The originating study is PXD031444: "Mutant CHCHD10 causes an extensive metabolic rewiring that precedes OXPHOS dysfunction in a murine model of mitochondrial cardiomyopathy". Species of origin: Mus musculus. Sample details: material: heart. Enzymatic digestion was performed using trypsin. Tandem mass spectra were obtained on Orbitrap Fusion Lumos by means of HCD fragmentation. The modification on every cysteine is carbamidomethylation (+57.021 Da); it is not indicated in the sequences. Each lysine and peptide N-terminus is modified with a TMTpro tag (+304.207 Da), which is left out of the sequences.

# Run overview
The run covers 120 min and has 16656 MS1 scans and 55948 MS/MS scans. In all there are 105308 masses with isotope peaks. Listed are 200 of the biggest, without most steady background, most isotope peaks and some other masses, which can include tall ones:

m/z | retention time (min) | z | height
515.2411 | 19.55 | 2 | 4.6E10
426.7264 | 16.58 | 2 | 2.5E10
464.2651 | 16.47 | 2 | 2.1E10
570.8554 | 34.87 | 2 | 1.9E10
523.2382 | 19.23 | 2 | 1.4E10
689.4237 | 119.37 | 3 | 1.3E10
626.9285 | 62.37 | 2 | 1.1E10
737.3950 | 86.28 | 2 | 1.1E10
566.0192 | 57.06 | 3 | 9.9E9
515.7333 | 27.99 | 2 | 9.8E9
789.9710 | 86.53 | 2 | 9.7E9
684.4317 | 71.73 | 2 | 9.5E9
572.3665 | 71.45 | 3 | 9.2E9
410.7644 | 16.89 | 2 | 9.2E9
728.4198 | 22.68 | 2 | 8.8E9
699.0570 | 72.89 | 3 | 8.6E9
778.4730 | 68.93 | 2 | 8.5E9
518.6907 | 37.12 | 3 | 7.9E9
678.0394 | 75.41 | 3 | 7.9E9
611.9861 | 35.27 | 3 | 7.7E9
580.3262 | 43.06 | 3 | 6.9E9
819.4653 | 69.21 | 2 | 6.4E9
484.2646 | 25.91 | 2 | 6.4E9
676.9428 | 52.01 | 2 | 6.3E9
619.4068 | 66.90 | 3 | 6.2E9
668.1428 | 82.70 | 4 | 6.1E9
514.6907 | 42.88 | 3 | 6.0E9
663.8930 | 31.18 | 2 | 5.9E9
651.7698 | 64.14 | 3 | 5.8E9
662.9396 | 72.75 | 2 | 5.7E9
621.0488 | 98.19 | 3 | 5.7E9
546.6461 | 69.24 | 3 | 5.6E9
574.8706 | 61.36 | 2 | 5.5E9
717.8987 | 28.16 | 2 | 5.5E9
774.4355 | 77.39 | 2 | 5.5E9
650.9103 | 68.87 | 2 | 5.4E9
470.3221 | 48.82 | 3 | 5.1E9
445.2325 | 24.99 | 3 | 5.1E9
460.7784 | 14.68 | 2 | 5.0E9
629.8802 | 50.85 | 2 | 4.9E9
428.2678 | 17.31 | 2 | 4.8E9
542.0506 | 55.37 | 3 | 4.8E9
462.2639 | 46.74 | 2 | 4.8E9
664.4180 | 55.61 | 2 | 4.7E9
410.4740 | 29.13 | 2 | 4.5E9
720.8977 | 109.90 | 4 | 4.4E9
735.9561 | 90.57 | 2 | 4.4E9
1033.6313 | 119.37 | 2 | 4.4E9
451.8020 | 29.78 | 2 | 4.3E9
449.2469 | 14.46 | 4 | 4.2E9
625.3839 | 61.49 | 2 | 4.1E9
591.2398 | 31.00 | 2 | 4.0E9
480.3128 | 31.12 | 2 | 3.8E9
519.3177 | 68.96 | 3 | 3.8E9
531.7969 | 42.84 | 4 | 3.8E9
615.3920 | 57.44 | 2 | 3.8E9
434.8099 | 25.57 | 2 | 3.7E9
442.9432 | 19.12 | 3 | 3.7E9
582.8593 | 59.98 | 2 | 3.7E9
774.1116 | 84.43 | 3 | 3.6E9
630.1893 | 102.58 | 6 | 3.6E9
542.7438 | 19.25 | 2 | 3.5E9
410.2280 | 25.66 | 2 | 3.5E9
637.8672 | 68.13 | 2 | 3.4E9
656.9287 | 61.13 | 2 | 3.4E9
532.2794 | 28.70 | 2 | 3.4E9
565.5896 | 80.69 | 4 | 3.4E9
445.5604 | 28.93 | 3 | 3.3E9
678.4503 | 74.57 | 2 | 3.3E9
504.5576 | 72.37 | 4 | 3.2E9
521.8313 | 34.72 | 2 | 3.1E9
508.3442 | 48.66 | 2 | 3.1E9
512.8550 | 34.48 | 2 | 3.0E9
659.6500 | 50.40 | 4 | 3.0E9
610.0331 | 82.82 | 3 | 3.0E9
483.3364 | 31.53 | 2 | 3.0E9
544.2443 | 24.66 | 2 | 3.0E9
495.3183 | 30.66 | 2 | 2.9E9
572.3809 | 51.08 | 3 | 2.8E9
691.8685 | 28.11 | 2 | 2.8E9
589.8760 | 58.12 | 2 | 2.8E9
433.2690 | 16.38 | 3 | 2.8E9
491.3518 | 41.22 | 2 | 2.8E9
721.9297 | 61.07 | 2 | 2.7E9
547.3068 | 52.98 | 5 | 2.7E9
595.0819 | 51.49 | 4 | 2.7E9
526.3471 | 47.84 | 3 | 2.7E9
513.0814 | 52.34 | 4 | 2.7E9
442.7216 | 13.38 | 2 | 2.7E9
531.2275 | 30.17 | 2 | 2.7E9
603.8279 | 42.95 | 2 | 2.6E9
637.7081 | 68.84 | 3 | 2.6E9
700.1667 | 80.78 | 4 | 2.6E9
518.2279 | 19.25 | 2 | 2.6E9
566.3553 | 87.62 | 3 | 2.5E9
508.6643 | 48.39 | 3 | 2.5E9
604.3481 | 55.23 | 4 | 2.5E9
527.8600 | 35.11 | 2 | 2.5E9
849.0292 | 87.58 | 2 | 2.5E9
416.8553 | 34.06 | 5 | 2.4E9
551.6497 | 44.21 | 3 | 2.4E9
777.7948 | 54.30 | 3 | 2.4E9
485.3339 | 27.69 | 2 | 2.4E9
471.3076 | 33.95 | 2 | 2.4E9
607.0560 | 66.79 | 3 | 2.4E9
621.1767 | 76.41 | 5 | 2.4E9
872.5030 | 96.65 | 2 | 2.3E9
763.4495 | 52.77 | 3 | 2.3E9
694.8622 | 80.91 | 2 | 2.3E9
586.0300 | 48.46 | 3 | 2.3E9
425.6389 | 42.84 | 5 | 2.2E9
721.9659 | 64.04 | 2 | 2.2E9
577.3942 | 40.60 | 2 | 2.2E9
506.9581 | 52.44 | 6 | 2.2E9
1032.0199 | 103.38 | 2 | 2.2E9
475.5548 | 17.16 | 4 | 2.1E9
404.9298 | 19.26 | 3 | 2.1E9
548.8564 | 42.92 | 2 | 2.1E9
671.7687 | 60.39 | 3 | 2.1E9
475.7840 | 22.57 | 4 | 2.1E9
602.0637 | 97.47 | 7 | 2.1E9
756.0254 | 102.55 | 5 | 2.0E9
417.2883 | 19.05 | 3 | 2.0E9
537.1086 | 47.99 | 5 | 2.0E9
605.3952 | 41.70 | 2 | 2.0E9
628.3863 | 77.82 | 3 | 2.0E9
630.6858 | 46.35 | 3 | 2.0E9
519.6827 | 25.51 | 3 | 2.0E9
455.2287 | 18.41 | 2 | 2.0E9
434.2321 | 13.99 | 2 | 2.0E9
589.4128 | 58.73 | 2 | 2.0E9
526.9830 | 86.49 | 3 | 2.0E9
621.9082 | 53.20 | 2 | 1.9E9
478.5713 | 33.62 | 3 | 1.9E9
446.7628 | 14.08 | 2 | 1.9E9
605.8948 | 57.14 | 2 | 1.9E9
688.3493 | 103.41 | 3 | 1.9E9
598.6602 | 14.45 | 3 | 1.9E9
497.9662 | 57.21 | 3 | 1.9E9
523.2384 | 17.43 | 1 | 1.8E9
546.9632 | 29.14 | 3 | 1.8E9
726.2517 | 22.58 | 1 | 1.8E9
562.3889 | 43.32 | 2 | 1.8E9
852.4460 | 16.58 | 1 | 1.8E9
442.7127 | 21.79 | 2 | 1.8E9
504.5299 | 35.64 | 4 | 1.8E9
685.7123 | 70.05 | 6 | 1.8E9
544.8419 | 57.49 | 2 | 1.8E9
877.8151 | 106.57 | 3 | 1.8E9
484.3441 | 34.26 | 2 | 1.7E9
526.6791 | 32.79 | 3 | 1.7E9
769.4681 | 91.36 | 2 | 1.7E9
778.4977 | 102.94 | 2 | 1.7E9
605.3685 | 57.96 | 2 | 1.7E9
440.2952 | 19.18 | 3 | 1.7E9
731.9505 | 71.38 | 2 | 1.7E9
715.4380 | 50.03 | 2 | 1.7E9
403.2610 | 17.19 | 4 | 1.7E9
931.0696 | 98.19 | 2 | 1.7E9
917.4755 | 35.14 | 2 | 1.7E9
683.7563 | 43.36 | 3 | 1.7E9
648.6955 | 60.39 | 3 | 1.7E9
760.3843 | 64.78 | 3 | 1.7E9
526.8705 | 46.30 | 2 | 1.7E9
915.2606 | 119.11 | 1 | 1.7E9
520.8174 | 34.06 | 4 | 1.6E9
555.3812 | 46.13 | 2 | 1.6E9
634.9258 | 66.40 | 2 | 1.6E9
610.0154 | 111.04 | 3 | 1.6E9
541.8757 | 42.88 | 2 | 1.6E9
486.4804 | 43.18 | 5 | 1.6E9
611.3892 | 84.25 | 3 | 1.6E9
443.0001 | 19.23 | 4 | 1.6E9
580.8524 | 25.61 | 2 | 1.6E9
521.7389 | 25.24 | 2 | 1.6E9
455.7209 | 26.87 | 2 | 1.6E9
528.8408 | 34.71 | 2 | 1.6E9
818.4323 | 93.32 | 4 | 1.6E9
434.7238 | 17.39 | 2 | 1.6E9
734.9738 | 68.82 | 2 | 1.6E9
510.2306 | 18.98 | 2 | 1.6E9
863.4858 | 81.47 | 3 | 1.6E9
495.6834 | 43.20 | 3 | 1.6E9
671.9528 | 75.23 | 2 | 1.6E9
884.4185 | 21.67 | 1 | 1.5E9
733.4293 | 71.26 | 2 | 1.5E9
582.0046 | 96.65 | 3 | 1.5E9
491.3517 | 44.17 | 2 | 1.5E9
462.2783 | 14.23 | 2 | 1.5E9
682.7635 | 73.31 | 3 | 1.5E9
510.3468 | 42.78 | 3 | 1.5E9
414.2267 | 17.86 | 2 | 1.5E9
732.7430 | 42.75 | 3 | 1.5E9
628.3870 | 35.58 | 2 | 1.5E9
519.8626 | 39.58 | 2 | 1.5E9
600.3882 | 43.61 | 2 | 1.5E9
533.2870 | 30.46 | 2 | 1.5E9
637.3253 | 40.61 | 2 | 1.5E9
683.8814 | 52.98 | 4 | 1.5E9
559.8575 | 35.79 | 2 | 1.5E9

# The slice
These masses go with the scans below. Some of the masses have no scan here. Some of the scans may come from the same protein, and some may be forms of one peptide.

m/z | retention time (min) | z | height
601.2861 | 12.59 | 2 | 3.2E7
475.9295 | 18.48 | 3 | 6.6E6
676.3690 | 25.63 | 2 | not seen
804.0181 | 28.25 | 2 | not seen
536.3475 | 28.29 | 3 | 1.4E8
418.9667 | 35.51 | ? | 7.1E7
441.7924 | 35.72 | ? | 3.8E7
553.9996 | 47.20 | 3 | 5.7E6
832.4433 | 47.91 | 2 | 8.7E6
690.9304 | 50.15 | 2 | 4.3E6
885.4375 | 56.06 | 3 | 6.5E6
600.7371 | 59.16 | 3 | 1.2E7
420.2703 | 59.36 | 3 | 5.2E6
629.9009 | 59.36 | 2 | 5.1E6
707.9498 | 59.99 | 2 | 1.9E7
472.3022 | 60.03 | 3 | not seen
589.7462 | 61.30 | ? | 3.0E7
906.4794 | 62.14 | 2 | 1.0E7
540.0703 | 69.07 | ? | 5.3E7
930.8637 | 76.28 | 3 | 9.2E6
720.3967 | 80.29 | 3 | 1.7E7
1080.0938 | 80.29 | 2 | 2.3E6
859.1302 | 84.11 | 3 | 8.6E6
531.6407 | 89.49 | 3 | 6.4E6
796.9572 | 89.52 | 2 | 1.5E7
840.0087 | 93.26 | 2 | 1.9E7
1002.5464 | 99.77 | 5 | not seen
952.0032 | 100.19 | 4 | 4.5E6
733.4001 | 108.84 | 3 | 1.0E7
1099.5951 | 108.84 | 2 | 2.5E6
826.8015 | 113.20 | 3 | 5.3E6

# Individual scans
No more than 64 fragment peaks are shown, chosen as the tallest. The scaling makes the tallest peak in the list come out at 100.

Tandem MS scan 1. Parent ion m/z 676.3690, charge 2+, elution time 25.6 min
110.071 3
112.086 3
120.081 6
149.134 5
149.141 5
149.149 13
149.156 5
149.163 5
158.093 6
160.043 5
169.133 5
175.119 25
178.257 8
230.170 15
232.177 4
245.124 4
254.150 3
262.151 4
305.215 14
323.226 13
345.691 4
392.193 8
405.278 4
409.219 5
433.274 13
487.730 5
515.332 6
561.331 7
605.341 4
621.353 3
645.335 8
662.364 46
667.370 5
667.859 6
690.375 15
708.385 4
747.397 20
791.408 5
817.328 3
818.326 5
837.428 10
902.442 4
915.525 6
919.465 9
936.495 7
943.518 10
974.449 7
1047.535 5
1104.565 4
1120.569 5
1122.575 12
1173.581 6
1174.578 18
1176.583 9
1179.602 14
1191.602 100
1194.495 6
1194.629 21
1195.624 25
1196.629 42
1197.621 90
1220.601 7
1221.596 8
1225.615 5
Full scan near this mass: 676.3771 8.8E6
Call: QQEGPVFSR
Assignment confidence: 99%
Next best: -
Assignments: 112.086 Imm-R-NH3; 120.081 Imm-F; 158.093 y(1)-NH3; 175.119 y(1); 245.124 y(2)-NH3; 254.150 int. GPV; 262.151 y(2); 305.215 tag ion; 392.193 y(3)-NH3; 405.278 a(1); 409.219 y(3); 433.274 b(1); 561.331 b(2); 605.341 y(5); 645.335 y(6)-NH3; 662.364 y(6); 667.370 parent-H2O²⁺; 667.859 parent-NH3²⁺; 690.375 b(3); 747.397 b(4); 791.408 y(7); 902.442 y(8)-NH3; 915.525 a(6); 919.465 y(8); 943.518 b(6)

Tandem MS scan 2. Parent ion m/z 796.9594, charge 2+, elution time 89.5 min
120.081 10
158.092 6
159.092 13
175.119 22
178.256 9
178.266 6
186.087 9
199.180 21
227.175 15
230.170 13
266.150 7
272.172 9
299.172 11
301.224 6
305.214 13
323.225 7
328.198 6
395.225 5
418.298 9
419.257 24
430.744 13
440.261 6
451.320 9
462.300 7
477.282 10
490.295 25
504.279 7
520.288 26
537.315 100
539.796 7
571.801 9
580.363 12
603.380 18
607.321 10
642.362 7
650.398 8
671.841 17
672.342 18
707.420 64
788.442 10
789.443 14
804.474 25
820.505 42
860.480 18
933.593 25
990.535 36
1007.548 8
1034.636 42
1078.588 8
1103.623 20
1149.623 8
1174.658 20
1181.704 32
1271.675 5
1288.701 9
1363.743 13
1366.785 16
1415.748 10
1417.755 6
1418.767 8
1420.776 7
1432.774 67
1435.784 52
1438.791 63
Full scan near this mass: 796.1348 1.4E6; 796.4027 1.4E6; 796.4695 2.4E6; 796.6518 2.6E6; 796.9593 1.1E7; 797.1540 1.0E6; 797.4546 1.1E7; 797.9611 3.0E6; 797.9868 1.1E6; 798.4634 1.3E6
Call: NAIGEAFAAVGLR
Assignment confidence: 99%
Next best: -
Assignments: 120.081 Imm-F; 158.092 y(1)-NH3; 175.119 y(1); 299.172 int. AAVG; 305.214 tag ion; 328.198 y(3)-NH3; 419.257 b(1); 462.300 a(2); 490.295 b(2); 603.380 b(3); 788.442 parent-NH3²⁺; 789.443 b(5); 804.474 y(8); 860.480 b(6); 990.535 y(10); 1007.548 b(7); 1078.588 b(8); 1103.623 y(11); 1149.623 b(9); 1174.658 y(12)

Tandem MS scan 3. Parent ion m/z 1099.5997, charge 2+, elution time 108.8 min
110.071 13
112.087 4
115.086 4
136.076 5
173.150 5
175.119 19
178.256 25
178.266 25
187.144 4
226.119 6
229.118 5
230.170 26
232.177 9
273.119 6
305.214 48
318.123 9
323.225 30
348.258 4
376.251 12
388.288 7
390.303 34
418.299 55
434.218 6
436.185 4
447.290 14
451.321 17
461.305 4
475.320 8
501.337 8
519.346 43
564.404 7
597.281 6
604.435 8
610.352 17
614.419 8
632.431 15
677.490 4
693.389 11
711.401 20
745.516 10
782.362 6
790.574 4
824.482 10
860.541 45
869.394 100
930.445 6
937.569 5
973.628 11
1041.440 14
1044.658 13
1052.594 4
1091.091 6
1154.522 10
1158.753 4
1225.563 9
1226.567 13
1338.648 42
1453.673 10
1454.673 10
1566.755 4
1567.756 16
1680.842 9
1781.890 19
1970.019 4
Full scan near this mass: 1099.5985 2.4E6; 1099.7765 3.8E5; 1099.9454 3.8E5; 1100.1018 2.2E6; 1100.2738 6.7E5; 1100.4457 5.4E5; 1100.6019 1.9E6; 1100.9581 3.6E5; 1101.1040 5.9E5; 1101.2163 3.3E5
Call: LTILDLALGDSGQYVCR
Assignment confidence: 99%
Next best: -
Assignments: 112.087 Imm-R-NH3; 136.076 Imm-Y; 175.119 y(1); 229.118 int. LD; 273.119 int. SGQ; 305.214 tag ion; 318.123 y(2)-NH3; 390.303 a(1); 418.299 b(1); 434.218 y(3); 436.185 int. SGQY; 501.337 b(2)-H2O; 519.346 b(2); 597.281 y(4); 604.435 a(3); 614.419 b(3)-H2O; 632.431 b(3); 745.516 b(4); 782.362 y(6); 860.541 b(5); 869.394 y(7); 973.628 b(6); 1041.440 y(9); 1044.658 b(7); 1091.091 parent-NH3²⁺; 1154.522 y(10); 1225.563 y(11); 1226.567 y(11) isotope; 1338.648 y(12); 1453.673 y(13); 1454.673 y(13) isotope; 1566.755 y(14)

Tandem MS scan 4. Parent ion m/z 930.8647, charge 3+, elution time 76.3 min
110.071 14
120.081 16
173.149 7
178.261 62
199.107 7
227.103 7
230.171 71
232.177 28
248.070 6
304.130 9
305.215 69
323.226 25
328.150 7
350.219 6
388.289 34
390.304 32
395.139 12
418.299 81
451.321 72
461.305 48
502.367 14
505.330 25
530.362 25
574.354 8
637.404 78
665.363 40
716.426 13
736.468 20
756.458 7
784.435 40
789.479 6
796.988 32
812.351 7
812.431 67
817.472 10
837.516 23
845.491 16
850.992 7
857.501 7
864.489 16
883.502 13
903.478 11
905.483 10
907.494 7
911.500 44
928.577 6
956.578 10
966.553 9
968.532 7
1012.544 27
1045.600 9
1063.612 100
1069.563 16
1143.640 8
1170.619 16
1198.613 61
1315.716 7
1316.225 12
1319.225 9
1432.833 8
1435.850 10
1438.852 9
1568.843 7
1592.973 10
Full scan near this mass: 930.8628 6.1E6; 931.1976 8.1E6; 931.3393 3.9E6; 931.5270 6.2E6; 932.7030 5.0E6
Call: LSCFVTGEPKPETVWK
Assignment confidence: 99%
Next best: -
Assignments: 120.081 Imm-F; 199.107 int. EP-CO; 227.103 int. EP; 248.070 int. SC; 305.215 tag ion; 328.150 int. PET; 390.304 a(1); 395.139 int. SCF; 418.299 b(1); 451.321 y(1); 502.367 int. PK-CO; 505.330 b(2); 530.362 int. PK; 637.404 y(2); 665.363 b(3); 716.426 int. GEPK; 736.468 y(3); 756.458 int. EPKP; 784.435 a(4); 796.988 y(8)²⁺; 812.431 b(4); 837.516 y(4); 857.501 int. PKPET; 864.489 b(10)²⁺; 883.502 a(5); 911.500 b(5); 956.578 int. PKPETV; 966.553 y(5); 968.532 b(12)-H2O²⁺; 1012.544 b(6); 1045.600 y(6)-H2O; 1063.612 y(6); 1069.563 b(7); 1170.619 a(8); 1198.613 b(8); 1592.973 y(8)

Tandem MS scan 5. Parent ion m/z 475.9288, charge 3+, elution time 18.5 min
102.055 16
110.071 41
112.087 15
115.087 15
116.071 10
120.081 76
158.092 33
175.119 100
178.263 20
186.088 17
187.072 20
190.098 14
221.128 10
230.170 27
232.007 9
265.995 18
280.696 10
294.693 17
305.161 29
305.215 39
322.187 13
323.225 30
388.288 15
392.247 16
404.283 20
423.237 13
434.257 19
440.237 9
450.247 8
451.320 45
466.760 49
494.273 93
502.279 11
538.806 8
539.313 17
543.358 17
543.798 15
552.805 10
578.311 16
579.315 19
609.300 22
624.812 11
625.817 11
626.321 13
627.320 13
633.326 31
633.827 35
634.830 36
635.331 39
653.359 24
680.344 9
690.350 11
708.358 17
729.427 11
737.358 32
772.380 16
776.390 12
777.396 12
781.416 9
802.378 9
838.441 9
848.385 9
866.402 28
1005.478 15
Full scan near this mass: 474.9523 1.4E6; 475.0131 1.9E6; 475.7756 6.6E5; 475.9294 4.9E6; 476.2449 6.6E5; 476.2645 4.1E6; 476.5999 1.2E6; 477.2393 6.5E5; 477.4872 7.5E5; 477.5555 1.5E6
Call: VREGADATFR
Assignment confidence: 90%
Next best: -
Assignments: 102.055 Imm-E; 112.087 Imm-R-NH3; 120.081 Imm-F; 158.092 y(1)-NH3; 175.119 y(1); 187.072 int. EG; 280.696 b(2)²⁺; 305.161 y(2)-NH3; 305.215 tag ion; 322.187 y(2); 404.283 b(1); 423.237 y(3); 466.760 b(6)²⁺; 494.273 y(4); 502.279 b(7)²⁺; 543.358 b(2)-NH3; 543.798 b(8)-H2O²⁺; 552.805 b(8)²⁺; 609.300 y(5); 680.344 y(6); 729.427 b(4)-NH3; 737.358 y(7); 848.385 y(8)-H2O; 866.402 y(8); 1005.478 y(9)-NH3

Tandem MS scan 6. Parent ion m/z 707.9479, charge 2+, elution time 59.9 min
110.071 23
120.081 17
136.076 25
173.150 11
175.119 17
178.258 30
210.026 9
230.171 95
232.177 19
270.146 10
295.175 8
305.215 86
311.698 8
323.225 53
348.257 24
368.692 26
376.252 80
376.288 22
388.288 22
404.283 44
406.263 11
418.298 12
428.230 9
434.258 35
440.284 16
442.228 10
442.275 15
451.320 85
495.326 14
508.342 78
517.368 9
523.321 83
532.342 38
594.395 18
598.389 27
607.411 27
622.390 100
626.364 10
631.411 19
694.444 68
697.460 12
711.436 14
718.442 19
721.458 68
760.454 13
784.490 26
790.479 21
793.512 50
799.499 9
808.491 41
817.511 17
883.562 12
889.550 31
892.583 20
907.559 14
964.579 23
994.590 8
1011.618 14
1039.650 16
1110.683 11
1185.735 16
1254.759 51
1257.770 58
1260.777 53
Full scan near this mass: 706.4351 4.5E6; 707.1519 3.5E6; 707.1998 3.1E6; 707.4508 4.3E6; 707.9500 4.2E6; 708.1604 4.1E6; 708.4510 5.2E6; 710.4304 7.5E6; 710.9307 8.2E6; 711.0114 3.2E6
Call: AFVVSVGK
Assignment confidence: 99%
Next best: -
Assignments: 120.081 Imm-F; 305.215 tag ion; 348.257 a(1); 376.252 b(1); 451.320 y(1); 495.326 a(2); 508.342 y(2); 523.321 b(2); 594.395 a(3); 607.411 y(3); 622.390 b(3); 694.444 y(4); 721.458 b(4); 790.479 b(5)-H2O; 793.512 y(5); 808.491 b(5); 889.550 b(6)-H2O; 892.583 y(6); 907.559 b(6); 964.579 b(7); 1039.650 y(7)

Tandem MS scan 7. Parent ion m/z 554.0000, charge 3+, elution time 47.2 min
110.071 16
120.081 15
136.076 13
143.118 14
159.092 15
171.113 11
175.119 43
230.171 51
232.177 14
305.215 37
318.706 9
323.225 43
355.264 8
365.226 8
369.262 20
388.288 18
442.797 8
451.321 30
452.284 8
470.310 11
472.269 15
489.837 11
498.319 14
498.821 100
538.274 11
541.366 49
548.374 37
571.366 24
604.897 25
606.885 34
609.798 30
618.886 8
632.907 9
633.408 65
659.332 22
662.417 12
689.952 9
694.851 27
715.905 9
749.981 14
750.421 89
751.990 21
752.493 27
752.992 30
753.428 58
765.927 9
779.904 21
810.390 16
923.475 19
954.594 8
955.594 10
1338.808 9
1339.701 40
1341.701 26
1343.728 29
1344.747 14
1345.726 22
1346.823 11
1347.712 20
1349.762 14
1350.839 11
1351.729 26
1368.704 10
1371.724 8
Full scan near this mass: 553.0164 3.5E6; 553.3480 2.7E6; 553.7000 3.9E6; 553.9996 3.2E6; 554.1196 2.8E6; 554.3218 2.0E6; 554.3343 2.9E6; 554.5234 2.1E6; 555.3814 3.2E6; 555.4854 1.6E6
Call: KLGAYAWSR
Assignment confidence: 90%
Next best: -
Assignments: 136.076 Imm-Y; 159.092 Imm-W; 175.119 y(1); 305.215 tag ion; 369.262 b(1)²⁺; 489.837 b(4)²⁺; 571.366 b(5)²⁺; 606.885 b(6)²⁺; 810.390 y(7); 923.475 y(8)

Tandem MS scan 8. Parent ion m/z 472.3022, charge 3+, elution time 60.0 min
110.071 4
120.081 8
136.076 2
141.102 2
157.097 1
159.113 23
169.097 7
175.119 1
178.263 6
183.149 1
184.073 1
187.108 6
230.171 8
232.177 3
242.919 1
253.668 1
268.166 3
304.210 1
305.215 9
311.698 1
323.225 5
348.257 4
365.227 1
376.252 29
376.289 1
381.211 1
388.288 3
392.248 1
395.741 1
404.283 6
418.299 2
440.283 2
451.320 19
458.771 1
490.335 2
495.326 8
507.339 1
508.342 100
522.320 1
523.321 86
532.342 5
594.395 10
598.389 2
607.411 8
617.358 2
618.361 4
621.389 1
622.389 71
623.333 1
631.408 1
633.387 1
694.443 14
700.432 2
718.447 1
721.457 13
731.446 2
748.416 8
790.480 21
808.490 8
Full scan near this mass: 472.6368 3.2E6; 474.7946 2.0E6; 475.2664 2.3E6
Same neutral mass as scan 6, at another charge and at about the same time. The peaks in common include that scan's b(2), b(3), b(4), b(5), y(1), y(2), y(3) and y(4).
Call: AFVVSVGK
Assignment confidence: 99%
Next best: -
Assignments: 120.081 Imm-F; 157.097 int. VG; 159.113 int. VS-CO; 169.097 int. VS-H2O; 187.108 int. VS; 304.210 y(3)²⁺; 305.215 tag ion; 348.257 a(1); 376.252 b(1); 451.320 y(1); 495.326 a(2); 508.342 y(2); 523.321 b(2); 594.395 a(3); 607.411 y(3); 622.389 b(3); 694.443 y(4); 721.457 b(4); 790.480 b(5)-H2O; 808.490 b(5)

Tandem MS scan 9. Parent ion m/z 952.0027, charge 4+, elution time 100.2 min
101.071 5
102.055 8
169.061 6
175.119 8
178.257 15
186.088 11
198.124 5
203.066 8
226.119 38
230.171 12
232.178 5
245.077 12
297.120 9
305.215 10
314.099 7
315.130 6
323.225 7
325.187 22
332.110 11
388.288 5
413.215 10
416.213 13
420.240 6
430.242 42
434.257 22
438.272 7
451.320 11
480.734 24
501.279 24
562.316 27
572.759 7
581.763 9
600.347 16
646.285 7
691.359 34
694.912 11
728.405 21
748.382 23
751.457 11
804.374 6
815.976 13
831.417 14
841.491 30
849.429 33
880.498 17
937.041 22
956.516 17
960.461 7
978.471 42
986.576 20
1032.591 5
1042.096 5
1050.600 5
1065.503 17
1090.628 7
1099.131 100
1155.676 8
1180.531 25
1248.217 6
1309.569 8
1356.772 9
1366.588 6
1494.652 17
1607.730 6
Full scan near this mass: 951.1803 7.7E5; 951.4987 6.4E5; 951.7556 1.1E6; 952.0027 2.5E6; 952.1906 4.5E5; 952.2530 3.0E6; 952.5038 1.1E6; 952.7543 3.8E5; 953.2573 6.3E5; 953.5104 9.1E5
Call: EQEGTESDEGQLPQVLEELKDLQVAPGTR with an M+1 precursor
Assignment confidence: 99%
Next best: -
Assignments: 101.071 Imm-Q; 102.055 Imm-E; 175.119 y(1); 186.088 int. GQ; 198.124 int. PQ-CO; 203.066 int. SD; 226.119 int. PQ; 245.077 int. DE; 297.120 int. QEG-H2O; 305.215 tag ion; 314.099 int. ESD-H2O; 315.130 int. QEG; 325.187 int. PQV; 332.110 int. ESD; 413.215 y(4)-NH3; 430.242 y(4); 434.257 b(1); 438.272 int. LPQV; 501.279 y(5); 562.316 b(2); 600.347 y(6); 691.359 b(3); 694.912 y(10)²⁺; 728.405 y(7); 748.382 b(4); 751.457 y(11)²⁺; 815.976 y(12)²⁺; 831.417 b(5)-H2O; 841.491 y(8); 849.429 b(5); 880.498 y(13)²⁺; 937.041 y(14)²⁺; 956.516 y(9); 960.461 b(6)-H2O; 978.471 b(6); 986.576 y(15)²⁺; 1042.096 y(16)-NH3²⁺; 1050.600 y(16)²⁺; 1065.503 b(7); 1099.131 y(17)²⁺; 1155.676 y(18)²⁺; 1180.531 b(8); 1248.217 y(20)²⁺; 1309.569 b(9); 1366.588 b(10); 1494.652 b(11); 1607.730 b(12)

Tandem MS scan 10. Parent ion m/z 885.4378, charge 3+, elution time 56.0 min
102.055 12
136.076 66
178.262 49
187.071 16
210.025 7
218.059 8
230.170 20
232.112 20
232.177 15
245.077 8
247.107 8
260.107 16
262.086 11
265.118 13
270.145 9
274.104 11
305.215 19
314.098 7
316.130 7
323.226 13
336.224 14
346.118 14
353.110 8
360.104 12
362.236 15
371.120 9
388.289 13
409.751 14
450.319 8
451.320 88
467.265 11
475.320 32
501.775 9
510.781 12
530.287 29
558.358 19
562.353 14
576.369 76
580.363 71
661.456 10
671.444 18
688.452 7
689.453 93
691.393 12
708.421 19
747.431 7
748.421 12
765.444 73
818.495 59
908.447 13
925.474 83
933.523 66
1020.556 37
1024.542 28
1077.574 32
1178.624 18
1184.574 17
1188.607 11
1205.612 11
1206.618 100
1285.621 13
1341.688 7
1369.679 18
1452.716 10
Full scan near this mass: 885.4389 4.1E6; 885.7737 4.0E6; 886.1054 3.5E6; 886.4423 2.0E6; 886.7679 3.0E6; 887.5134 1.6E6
Call: GLTIEDSGEYTCVCGQEK
Assignment confidence: 99%
Next best: -
Assignments: 102.055 Imm-E; 136.076 Imm-Y; 187.071 int. GE; 218.059 int. CG; 232.112 int. CV-CO; 245.077 int. ED; 247.107 int. YT-H2O; 260.107 int. CV; 262.086 int. TC; 265.118 int. YT; 274.104 int. SGE; 305.215 tag ion; 346.118 int. CGQ; 362.236 b(1); 451.320 y(1); 475.320 b(2); 558.358 b(3)-H2O; 562.353 y(2)-H2O; 576.369 b(3); 580.363 y(2); 661.456 a(4); 671.444 b(4)-H2O; 689.453 b(4); 691.393 y(3)-NH3; 708.421 y(3); 747.431 y(4)-H2O; 748.421 y(4)-NH3; 765.444 y(4); 818.495 b(5); 908.447 y(5)-NH3; 925.474 y(5); 933.523 b(6); 1020.556 b(7); 1024.542 y(6); 1077.574 b(8); 1178.624 a(9); 1184.574 y(7); 1188.607 b(9)-H2O; 1206.618 b(9); 1285.621 y(8); 1341.688 a(10); 1369.679 b(10); 1452.716 b(11)-H2O

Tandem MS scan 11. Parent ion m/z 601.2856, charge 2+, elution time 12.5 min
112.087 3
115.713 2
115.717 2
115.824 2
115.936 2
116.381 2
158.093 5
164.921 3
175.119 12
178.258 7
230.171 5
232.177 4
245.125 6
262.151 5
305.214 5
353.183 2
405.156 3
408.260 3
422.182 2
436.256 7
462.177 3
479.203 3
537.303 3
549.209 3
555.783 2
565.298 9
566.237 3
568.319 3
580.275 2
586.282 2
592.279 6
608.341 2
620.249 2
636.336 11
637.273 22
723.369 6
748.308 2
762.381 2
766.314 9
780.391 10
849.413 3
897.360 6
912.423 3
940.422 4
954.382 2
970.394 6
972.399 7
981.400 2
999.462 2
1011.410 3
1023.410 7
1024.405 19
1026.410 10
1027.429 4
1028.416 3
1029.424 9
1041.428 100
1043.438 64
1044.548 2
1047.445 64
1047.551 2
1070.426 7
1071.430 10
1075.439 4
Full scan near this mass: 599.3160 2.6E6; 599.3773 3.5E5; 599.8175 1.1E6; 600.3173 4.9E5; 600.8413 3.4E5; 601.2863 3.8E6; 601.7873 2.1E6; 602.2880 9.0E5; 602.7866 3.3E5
Call: MEASGCSR
Assignment confidence: 99%
Next best: -
Assignments: 112.087 Imm-R-NH3; 158.093 y(1)-NH3; 175.119 y(1); 245.125 y(2)-NH3; 262.151 y(2); 305.214 tag ion; 405.156 y(3)-NH3; 408.260 a(1); 422.182 y(3); 436.256 b(1); 462.177 y(4)-NH3; 479.203 y(4); 537.303 a(2); 549.209 y(5)-NH3; 565.298 b(2); 566.237 y(5); 592.279 parent-H2O²⁺; 608.341 a(3); 620.249 y(6)-NH3; 636.336 b(3); 637.273 y(6); 723.369 b(4); 748.308 y(7)-H2O; 762.381 b(5)-H2O; 766.314 y(7); 780.391 b(5); 912.423 a(6); 940.422 b(6)

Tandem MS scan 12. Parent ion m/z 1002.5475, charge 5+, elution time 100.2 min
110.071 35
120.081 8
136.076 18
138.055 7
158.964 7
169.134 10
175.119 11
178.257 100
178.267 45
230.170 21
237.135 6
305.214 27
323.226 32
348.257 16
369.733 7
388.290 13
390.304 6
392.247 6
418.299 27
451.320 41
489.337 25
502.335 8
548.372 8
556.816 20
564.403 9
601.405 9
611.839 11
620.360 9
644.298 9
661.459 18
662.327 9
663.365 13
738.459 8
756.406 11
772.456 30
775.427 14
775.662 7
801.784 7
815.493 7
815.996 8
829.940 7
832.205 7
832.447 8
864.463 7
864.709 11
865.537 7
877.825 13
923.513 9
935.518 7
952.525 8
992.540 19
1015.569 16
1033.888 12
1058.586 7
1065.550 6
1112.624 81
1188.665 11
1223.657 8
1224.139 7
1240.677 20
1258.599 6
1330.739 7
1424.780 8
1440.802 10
Call: IAPADYGPVHWFLDKTPLHSNELNEITVQPGGYHVLTLR with an M+2 precursor
Assignment confidence: 85%
Next best: another sequence or form, probability 15%
Assignments: 110.071 Imm-H; 120.081 Imm-F; 136.076 Imm-Y; 175.119 y(1); 237.135 int. VH; 305.214 tag ion; 369.733 y(6)²⁺; 390.304 a(1); 418.299 b(1); 489.337 b(2); 502.335 y(4); 556.816 y(10)²⁺; 601.405 y(5); 611.839 y(11)-H2O²⁺; 663.365 b(10)²⁺; 738.459 y(6); 756.406 b(11)²⁺; 772.456 b(5); 829.940 b(12)²⁺; 935.518 b(6); 992.540 b(7); 1015.569 y(9); 1112.624 y(10); 1188.665 b(9); 1223.657 y(11)-NH3; 1240.677 y(11); 1440.802 y(13)

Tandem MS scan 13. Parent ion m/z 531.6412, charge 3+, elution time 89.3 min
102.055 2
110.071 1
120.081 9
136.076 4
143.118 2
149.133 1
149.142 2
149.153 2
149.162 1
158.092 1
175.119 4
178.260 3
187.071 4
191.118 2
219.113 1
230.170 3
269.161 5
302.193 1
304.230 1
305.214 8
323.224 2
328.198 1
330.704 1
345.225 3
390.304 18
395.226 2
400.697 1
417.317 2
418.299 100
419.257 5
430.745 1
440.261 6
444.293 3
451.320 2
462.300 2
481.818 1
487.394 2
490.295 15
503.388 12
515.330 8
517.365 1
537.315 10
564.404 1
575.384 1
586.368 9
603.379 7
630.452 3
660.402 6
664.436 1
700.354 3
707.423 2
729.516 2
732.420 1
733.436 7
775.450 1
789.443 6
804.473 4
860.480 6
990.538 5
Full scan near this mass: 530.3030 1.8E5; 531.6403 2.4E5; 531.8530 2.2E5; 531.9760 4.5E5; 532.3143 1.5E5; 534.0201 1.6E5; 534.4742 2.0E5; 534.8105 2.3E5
Same neutral mass as scan 2, in a different charge state and at about the same time. Shared peaks include that scan's b(1), b(2), b(3), b(5), b(6), y(1), y(8) and y(10).
Call: NAIGEAFAAVGLR
Assignment confidence: 99%
Next best: -
Assignments: 102.055 Imm-E; 120.081 Imm-F; 158.092 y(1)-NH3; 175.119 y(1); 305.214 tag ion; 328.198 y(3)-NH3; 345.225 y(3); 419.257 b(1); 444.293 y(4); 462.300 a(2); 490.295 b(2); 515.330 y(5); 575.384 a(3); 586.368 y(6); 603.379 b(3); 660.402 b(4); 733.436 y(7); 789.443 b(5); 804.473 y(8); 860.480 b(6); 990.538 y(10)

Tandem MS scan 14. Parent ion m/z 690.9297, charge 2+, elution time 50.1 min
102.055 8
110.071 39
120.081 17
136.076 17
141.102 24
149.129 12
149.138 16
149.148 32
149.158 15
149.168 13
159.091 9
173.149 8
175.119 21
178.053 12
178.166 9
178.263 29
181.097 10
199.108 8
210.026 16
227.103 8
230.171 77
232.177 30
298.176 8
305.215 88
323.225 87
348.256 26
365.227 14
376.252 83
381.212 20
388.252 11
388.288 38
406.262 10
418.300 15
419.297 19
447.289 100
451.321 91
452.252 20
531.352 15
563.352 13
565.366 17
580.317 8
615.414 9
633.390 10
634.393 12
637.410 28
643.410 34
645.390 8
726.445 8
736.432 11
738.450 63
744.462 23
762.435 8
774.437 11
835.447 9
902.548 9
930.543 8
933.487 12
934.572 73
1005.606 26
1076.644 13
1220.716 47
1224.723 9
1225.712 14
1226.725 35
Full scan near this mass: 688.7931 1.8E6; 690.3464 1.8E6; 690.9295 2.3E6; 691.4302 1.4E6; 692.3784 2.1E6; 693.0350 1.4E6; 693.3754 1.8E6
Call: AAPVTWK
Assignment confidence: 99%
Next best: -
Assignments: 159.091 Imm-W; 298.176 int. PVT; 305.215 tag ion; 348.256 a(1); 376.252 b(1); 419.297 a(2); 447.289 b(2); 451.321 y(1); 615.414 a(4); 643.410 b(4); 726.445 b(5)-H2O; 738.450 y(3); 744.462 b(5); 902.548 a(6); 930.543 b(6); 934.572 y(5); 1005.606 y(6)

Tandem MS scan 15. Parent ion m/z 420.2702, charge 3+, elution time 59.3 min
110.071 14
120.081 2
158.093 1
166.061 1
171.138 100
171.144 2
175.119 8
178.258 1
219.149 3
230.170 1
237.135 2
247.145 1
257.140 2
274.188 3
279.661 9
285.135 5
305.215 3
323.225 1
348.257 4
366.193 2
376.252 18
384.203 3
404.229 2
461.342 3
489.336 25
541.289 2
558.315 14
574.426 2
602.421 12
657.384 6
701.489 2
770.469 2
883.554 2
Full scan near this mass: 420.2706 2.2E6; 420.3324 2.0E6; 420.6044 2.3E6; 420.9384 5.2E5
Call: ALLVHFVR
Assignment confidence: 99%
Next best: -
Assignments: 110.071 Imm-H; 120.081 Imm-F; 158.093 y(1)-NH3; 175.119 y(1); 219.149 int. FV-CO; 237.135 int. VH; 247.145 int. FV; 257.140 int. HF-CO; 274.188 y(2); 279.661 y(4)²⁺; 285.135 int. HF; 305.215 tag ion; 348.257 a(1); 376.252 b(1); 384.203 int. VHF; 404.229 y(3)-NH3; 461.342 a(2); 489.336 b(2); 541.289 y(4)-NH3; 558.315 y(4); 574.426 a(3); 602.421 b(3); 657.384 y(5); 701.489 b(4); 770.469 y(6); 883.554 y(7)

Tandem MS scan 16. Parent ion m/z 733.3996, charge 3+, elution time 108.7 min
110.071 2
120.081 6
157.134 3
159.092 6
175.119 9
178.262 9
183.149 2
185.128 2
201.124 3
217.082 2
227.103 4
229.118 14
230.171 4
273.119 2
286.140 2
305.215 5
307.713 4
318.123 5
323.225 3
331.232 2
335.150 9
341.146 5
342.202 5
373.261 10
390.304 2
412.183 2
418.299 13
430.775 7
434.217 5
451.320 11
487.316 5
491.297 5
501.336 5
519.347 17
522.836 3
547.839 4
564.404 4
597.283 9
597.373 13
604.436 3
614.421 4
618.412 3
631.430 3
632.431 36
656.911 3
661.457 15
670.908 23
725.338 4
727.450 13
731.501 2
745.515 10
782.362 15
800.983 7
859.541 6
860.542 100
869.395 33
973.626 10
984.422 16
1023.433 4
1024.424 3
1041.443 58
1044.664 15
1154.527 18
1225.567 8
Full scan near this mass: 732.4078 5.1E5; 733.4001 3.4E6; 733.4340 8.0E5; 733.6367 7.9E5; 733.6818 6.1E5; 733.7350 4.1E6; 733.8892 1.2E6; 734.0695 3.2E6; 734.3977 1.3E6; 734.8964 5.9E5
The same neutral mass as scan 3, in a different charge state and at about the same time. Recurring here: that scan's y(1), y(3), y(4), y(6), y(7), y(9), y(10) and y(11).
Call: LTILDLALGDSGQYVCR
Assignment confidence: 99%
Next best: -
Assignments: 157.134 int. LA-CO; 175.119 y(1); 185.128 int. LA; 201.124 int. LD-CO; 229.118 int. LD; 273.119 int. SGQ; 286.140 int. LGD; 305.215 tag ion; 318.123 y(2)-NH3; 335.150 y(2); 342.202 int. ILD; 390.304 a(1); 418.299 b(1); 434.217 y(3); 501.336 b(2)-H2O; 519.347 b(2); 597.283 y(4); 604.436 a(3); 614.421 b(3)-H2O; 632.431 b(3); 725.338 y(5); 745.515 b(4); 782.362 y(6); 860.542 b(5); 869.395 y(7); 973.626 b(6); 984.422 y(8); 1023.433 y(9)-H2O; 1024.424 y(9)-NH3; 1041.443 y(9); 1044.664 b(7); 1154.527 y(10); 1225.567 y(11)

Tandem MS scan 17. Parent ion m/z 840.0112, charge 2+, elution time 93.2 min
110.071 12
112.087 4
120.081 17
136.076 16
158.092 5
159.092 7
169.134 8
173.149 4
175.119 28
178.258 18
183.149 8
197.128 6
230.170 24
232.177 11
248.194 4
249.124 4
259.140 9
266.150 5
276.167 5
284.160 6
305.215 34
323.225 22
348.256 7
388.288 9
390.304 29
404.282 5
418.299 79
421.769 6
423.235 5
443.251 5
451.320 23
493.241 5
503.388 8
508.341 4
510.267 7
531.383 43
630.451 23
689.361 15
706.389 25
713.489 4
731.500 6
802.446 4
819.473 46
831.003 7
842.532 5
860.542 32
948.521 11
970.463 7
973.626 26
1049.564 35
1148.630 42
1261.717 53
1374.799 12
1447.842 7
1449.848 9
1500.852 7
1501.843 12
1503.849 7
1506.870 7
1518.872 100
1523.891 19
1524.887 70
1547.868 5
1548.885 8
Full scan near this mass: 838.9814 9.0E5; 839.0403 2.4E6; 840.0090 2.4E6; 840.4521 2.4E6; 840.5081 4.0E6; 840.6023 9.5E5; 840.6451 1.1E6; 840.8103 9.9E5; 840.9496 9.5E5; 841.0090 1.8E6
Call: LIVTELPVSFTR
Assignment confidence: 99%
Next best: -
Assignments: 112.087 Imm-R-NH3; 120.081 Imm-F; 158.092 y(1)-NH3; 169.134 int. PV-CO; 175.119 y(1); 197.128 int. PV; 249.124 int. FT; 259.140 y(2)-NH3; 266.150 int. PVS-H2O; 276.167 y(2); 284.160 int. PVS; 305.215 tag ion; 390.304 a(1); 418.299 b(1); 423.235 y(3); 443.251 int. IVTE; 493.241 y(4)-NH3; 503.388 a(2); 510.267 y(4); 531.383 b(2); 630.451 b(3); 689.361 y(6)-NH3; 706.389 y(6); 713.489 b(4)-H2O; 731.500 b(4); 802.446 y(7)-NH3; 819.473 y(7); 831.003 parent-H2O²⁺; 842.532 b(5)-H2O; 860.542 b(5); 948.521 y(8); 973.626 b(6); 1049.564 y(9); 1148.630 y(10); 1261.717 y(11)

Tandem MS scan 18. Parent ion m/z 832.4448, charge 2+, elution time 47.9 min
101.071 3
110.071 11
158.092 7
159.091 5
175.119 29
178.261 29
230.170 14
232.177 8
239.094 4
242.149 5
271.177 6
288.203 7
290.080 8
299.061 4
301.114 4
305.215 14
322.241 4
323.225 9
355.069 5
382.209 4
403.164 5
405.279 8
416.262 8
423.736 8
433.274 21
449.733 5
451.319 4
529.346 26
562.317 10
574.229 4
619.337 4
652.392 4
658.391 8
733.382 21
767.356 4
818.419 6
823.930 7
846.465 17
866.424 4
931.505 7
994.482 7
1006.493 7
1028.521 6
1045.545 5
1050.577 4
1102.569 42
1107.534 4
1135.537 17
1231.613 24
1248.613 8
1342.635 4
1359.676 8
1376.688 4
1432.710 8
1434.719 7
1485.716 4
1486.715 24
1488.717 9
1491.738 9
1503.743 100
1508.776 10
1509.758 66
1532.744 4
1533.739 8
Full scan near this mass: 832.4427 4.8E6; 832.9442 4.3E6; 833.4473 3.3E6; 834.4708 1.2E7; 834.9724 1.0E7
Call: QEGNLCELQIR
Assignment confidence: 99%
Next best: -
Assignments: 101.071 Imm-Q; 158.092 y(1)-NH3; 175.119 y(1); 242.149 int. LQ; 271.177 y(2)-NH3; 288.203 y(2); 290.080 int. CE; 301.114 int. EGN; 305.215 tag ion; 403.164 int. LCE; 405.279 a(1); 416.262 y(3); 433.274 b(1); 529.346 y(4); 562.317 b(2); 619.337 b(3); 658.391 y(5); 733.382 b(4); 818.419 y(6); 823.930 parent-NH3²⁺; 846.465 b(5); 931.505 y(7); 1006.493 b(6); 1028.521 y(8)-NH3; 1045.545 y(8); 1102.569 y(9); 1135.537 b(7); 1231.613 y(10); 1248.613 b(8); 1376.688 b(9)

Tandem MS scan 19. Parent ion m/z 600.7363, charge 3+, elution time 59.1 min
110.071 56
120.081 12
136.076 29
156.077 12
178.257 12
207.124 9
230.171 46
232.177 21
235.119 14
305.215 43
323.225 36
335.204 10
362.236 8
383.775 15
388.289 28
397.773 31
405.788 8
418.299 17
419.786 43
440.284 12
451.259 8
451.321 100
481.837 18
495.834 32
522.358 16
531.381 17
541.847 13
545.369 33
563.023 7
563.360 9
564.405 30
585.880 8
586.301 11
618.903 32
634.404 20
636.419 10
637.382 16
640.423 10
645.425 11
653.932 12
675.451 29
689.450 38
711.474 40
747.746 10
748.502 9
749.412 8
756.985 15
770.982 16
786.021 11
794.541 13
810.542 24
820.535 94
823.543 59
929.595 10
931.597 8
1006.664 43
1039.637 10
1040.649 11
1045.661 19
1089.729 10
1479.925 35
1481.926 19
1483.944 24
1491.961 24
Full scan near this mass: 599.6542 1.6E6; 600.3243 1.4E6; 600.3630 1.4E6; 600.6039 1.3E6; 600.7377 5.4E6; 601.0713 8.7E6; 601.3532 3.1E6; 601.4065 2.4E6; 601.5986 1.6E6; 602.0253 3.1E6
Call: GKPVVFLK
Assignment confidence: 99%
Next best: -
Assignments: 120.081 Imm-F; 305.215 tag ion; 362.236 b(1); 397.773 b(2)²⁺; 451.321 y(1); 495.834 b(4)²⁺; 545.369 b(5)²⁺; 564.405 y(2); 618.903 b(6)²⁺; 675.451 b(7)²⁺; 711.474 y(3); 794.541 b(2); 810.542 y(4); 1006.664 y(6); 1089.729 b(5)

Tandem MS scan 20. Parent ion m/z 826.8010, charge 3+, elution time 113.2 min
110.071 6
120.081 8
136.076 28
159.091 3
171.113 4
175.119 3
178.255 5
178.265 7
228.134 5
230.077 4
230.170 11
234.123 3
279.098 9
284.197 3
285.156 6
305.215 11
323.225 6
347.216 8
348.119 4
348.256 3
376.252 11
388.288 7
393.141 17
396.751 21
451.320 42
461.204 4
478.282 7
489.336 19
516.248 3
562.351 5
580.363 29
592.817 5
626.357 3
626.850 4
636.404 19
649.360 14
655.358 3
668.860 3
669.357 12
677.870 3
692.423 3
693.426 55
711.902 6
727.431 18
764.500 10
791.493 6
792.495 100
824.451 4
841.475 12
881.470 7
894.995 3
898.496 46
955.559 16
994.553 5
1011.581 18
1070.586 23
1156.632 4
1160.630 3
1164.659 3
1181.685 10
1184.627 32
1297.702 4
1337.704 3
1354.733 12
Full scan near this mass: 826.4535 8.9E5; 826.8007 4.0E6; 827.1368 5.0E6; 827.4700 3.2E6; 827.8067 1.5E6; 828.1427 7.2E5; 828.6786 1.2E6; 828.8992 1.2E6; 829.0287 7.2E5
Call: ALFGVYDNIGILGNFEK
Assignment confidence: 99%
Next best: -
Assignments: 120.081 Imm-F; 136.076 Imm-Y; 171.113 int. IG; 228.134 int. NI; 230.077 int. DN; 279.098 int. YD; 284.197 int. IGI; 285.156 int. NIG; 305.215 tag ion; 348.256 a(1); 376.252 b(1); 393.141 int. YDN; 451.320 y(1); 489.336 b(2); 562.351 y(2)-H2O; 580.363 y(2); 636.404 b(3); 693.426 b(4); 727.431 y(3); 764.500 a(5); 792.495 b(5); 824.451 y(4)-NH3; 841.475 y(4); 881.470 y(5)-NH3; 898.496 y(5); 955.559 b(6); 994.553 y(6)-NH3; 1011.581 y(6); 1070.586 b(7); 1156.632 a(8); 1164.659 y(8)-NH3; 1181.685 y(8); 1184.627 b(8); 1297.702 b(9); 1337.704 b(10)-NH3; 1354.733 b(10)

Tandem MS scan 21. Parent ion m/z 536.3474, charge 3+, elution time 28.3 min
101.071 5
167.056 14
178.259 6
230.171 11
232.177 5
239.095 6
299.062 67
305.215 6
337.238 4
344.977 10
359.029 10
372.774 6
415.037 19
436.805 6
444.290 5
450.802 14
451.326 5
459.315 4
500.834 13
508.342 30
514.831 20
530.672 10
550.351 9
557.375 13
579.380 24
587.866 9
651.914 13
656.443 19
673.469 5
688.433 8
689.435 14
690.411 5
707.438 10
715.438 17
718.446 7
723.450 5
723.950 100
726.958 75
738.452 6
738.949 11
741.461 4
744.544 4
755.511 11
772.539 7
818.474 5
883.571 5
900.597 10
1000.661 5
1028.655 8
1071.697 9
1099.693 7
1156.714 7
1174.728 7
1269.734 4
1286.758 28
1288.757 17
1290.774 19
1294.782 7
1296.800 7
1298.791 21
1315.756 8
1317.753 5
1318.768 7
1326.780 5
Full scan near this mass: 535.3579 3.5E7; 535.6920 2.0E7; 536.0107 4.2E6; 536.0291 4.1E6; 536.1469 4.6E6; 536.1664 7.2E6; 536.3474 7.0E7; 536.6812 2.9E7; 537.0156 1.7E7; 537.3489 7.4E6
Call: RLVVQQAGK
Assignment confidence: 99%
Next best: -
Assignments: 101.071 Imm-Q; 305.215 tag ion; 337.238 b(3)²⁺; 450.802 b(5)²⁺; 451.326 y(1); 508.342 y(2); 514.831 b(6)²⁺; 530.672 parent-NH3³⁺; 550.351 b(7)²⁺; 557.375 b(2)-NH3; 579.380 y(3); 656.443 b(3)-NH3; 673.469 b(3); 690.411 y(4)-NH3; 707.438 y(4); 744.544 a(4); 755.511 b(4)-NH3; 772.539 b(4); 818.474 y(5)-NH3; 883.571 b(5)-NH3; 900.597 b(5); 1000.661 a(6); 1028.655 b(6); 1071.697 a(7); 1099.693 b(7); 1156.714 b(8)

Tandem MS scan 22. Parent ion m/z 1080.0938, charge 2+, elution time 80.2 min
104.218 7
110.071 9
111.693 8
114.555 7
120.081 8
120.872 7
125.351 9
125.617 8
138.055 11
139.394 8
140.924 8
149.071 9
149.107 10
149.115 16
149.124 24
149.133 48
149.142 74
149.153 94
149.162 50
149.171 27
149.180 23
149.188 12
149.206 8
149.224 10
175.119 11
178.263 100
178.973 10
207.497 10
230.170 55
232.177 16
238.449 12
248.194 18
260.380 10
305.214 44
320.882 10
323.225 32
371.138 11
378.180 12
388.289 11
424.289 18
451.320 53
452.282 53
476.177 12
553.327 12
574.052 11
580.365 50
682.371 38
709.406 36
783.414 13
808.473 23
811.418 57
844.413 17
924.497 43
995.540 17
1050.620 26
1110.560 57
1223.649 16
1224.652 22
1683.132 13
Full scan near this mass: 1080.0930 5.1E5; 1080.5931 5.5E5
Call: FTEELADLQVEEK
Assignment confidence: 99%
Next best: -
Assignments: 120.081 Imm-F; 305.214 tag ion; 424.289 a(1); 451.320 y(1); 452.282 b(1); 553.327 b(2); 580.365 y(2); 682.371 b(3); 709.406 y(3); 808.473 y(4); 811.418 b(4); 924.497 b(5); 995.540 b(6); 1110.560 b(7); 1223.649 b(8); 1224.652 b(8) isotope

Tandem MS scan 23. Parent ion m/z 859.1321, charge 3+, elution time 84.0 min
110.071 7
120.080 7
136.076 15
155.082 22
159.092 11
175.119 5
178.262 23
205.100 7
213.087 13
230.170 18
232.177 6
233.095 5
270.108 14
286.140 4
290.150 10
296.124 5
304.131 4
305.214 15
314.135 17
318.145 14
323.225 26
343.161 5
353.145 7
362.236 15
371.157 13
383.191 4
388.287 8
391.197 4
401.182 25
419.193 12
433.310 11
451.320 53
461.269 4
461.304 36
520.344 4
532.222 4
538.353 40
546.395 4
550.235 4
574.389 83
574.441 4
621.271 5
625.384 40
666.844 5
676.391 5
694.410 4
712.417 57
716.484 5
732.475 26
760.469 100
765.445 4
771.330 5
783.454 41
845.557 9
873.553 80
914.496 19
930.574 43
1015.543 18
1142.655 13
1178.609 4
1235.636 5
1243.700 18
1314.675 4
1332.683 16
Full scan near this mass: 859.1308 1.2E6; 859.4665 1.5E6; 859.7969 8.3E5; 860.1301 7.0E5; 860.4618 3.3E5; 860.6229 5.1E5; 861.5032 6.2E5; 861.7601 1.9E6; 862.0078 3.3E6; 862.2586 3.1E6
Call: GVLWIGPDTPGYTMASSSK
Assignment confidence: 99%
Next best: -
Assignments: 136.076 Imm-Y; 155.082 int. GP; 159.092 Imm-W; 205.100 int. TM-CO; 213.087 int. PD; 233.095 int. TM; 270.108 int. GPD; 296.124 int. PDT-H2O; 304.131 int. TMA; 305.214 tag ion; 314.135 int. PDT; 318.145 int. PGY; 362.236 b(1); 371.157 int. GPDT; 383.191 int. IGPD; 419.193 int. TPGY; 433.310 a(2); 451.320 y(1); 461.304 b(2); 520.344 y(2)-H2O; 538.353 y(2); 546.395 a(3); 550.235 int. PGYTM; 574.389 b(3); 621.271 int. PGYTMA; 625.384 y(3); 666.844 y(10)²⁺; 694.410 y(4)-H2O; 712.417 y(4); 732.475 a(4); 760.469 b(4); 765.445 y(5)-H2O; 783.454 y(5); 845.557 a(5); 873.553 b(5); 914.496 y(6); 930.574 b(6); 1015.543 y(7); 1142.655 b(8); 1178.609 y(8); 1235.636 y(9); 1243.700 b(9); 1314.675 y(10)-H2O; 1332.683 y(10)

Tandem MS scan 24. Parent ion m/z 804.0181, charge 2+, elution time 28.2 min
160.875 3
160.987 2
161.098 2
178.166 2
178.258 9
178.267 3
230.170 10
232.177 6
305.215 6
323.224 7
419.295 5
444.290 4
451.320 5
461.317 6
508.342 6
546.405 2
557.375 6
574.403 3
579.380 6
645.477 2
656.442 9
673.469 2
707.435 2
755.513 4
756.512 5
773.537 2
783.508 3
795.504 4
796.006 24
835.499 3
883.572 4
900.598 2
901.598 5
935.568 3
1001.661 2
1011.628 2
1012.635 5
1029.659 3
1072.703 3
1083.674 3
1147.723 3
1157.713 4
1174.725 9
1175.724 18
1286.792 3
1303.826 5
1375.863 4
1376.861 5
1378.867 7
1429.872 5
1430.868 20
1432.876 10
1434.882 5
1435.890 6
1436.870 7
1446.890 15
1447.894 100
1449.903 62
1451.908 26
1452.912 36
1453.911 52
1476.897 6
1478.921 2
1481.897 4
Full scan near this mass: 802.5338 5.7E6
The same neutral mass as scan 21, in a different charge state and at about the same time. The peaks in common include that scan's b(3), b(5), y(1), y(2), y(3) and y(4).
Call: RLVVQQAGK
Assignment confidence: 90%
Next best: -
Assignments: 305.215 tag ion; 451.320 y(1); 461.317 b(1); 508.342 y(2); 546.405 a(2); 557.375 b(2)-NH3; 574.403 b(2); 579.380 y(3); 645.477 a(3); 656.442 b(3)-NH3; 673.469 b(3); 707.435 y(4); 755.513 b(4)-NH3; 795.504 parent-NH3²⁺; 835.499 y(5); 883.572 b(5)-NH3; 900.598 b(5); 1011.628 b(6)-NH3

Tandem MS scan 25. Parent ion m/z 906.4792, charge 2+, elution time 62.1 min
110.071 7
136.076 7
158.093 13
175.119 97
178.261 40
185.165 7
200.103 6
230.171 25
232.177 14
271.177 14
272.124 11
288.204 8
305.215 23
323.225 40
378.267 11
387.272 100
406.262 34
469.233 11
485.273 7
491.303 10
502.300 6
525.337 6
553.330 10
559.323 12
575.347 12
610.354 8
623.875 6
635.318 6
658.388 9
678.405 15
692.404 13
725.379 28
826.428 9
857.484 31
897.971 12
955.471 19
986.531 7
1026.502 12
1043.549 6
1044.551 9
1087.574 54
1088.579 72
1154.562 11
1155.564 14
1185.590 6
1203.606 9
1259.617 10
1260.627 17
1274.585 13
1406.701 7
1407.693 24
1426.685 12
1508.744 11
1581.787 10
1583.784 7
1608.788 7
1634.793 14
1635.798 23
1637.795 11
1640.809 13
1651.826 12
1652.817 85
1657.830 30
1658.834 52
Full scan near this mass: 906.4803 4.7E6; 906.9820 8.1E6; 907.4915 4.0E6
Call: TFGDTEAQVGDVLR
Assignment confidence: 99%
Next best: -
Assignments: 158.093 y(1)-NH3; 175.119 y(1); 200.103 int. AQ; 271.177 y(2)-NH3; 272.124 int. VGD; 288.204 y(2); 305.215 tag ion; 378.267 a(1); 387.272 y(3); 406.262 b(1); 485.273 y(4)-NH3; 502.300 y(4); 525.337 a(2); 553.330 b(2); 559.323 y(5); 610.354 b(3); 658.388 y(6); 725.379 b(4); 826.428 b(5); 857.484 y(8); 897.971 parent-NH3²⁺; 955.471 b(6); 986.531 y(9); 1026.502 b(7); 1087.574 y(10); 1088.579 y(10) isotope; 1154.562 b(8); 1155.564 b(8) isotope; 1259.617 y(12); 1406.701 y(13)

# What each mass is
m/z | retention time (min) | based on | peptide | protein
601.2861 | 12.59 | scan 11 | MEASGCSR | Obscn
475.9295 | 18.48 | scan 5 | VREGADATFR | Obscn
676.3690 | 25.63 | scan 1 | QQEGPVFSR | Obscn
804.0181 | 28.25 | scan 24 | RLVVQQAGK | Obscn
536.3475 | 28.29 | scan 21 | RLVVQQAGK | Obscn
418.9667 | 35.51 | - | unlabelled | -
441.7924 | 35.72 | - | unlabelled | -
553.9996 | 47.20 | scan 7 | KLGAYAWSR | Obscn
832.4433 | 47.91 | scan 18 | QEGNLCELQIR | Obscn
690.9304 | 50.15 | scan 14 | AAPVTWK | Obscn
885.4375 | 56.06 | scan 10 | GLTIEDSGEYTCVCGQEK | Obscn
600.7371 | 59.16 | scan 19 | GKPVVFLK | Obscn
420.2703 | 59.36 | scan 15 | ALLVHFVR | Obscn
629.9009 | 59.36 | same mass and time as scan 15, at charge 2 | ALLVHFVR | Obscn
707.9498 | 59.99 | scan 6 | AFVVSVGK | Obscn
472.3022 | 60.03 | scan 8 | AFVVSVGK | Obscn
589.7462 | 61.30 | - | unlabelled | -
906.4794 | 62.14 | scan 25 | TFGDTEAQVGDVLR | Obscn
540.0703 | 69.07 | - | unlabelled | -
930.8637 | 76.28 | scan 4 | LSCFVTGEPKPETVWK | Obscn
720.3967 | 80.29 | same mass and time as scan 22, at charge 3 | FTEELADLQVEEK | Obscn
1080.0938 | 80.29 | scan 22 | FTEELADLQVEEK | Obscn
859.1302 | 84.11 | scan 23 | GVLWIGPDTPGYTMASSSK | Obscn
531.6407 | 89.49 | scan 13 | NAIGEAFAAVGLR | Obscn
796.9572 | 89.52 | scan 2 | NAIGEAFAAVGLR | Obscn
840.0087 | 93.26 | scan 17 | LIVTELPVSFTR | Obscn
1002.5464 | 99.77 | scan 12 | IAPADYGPVHWFLDKTPLHSNELNEITVQPGGYHVLTLR with an M+2 precursor | Obscn
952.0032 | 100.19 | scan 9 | EQEGTESDEGQLPQVLEELKDLQVAPGTR with an M+1 precursor | Obscn
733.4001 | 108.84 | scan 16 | LTILDLALGDSGQYVCR | Obscn
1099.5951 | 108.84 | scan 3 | LTILDLALGDSGQYVCR | Obscn
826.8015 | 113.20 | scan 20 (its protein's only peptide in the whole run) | ALFGVYDNIGILGNFEK | Mrpl51 (rests on one peptide)

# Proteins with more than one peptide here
- Scans 1, 2, 3, 4, 5, 6, 7, 8, 9, 10, 11, 12, 13, 14, 15, 16, 17, 18, 19, 21, 22, 23, 24 and 25: 20 peptides of Obscurin (Obscn, A2AAJ9). These scans cover residues 17-24, 66-82, 85-97, 120-129, 255-270, 552-560, 911-927, 2592-2603, 3076-3083, 3350-3362, 3460-3498, 3791-3798, 3908-3914, 4102-4119, 4707-4717, 5843-5865, 6197-6225 and 6361-6379 of its 8886 residues.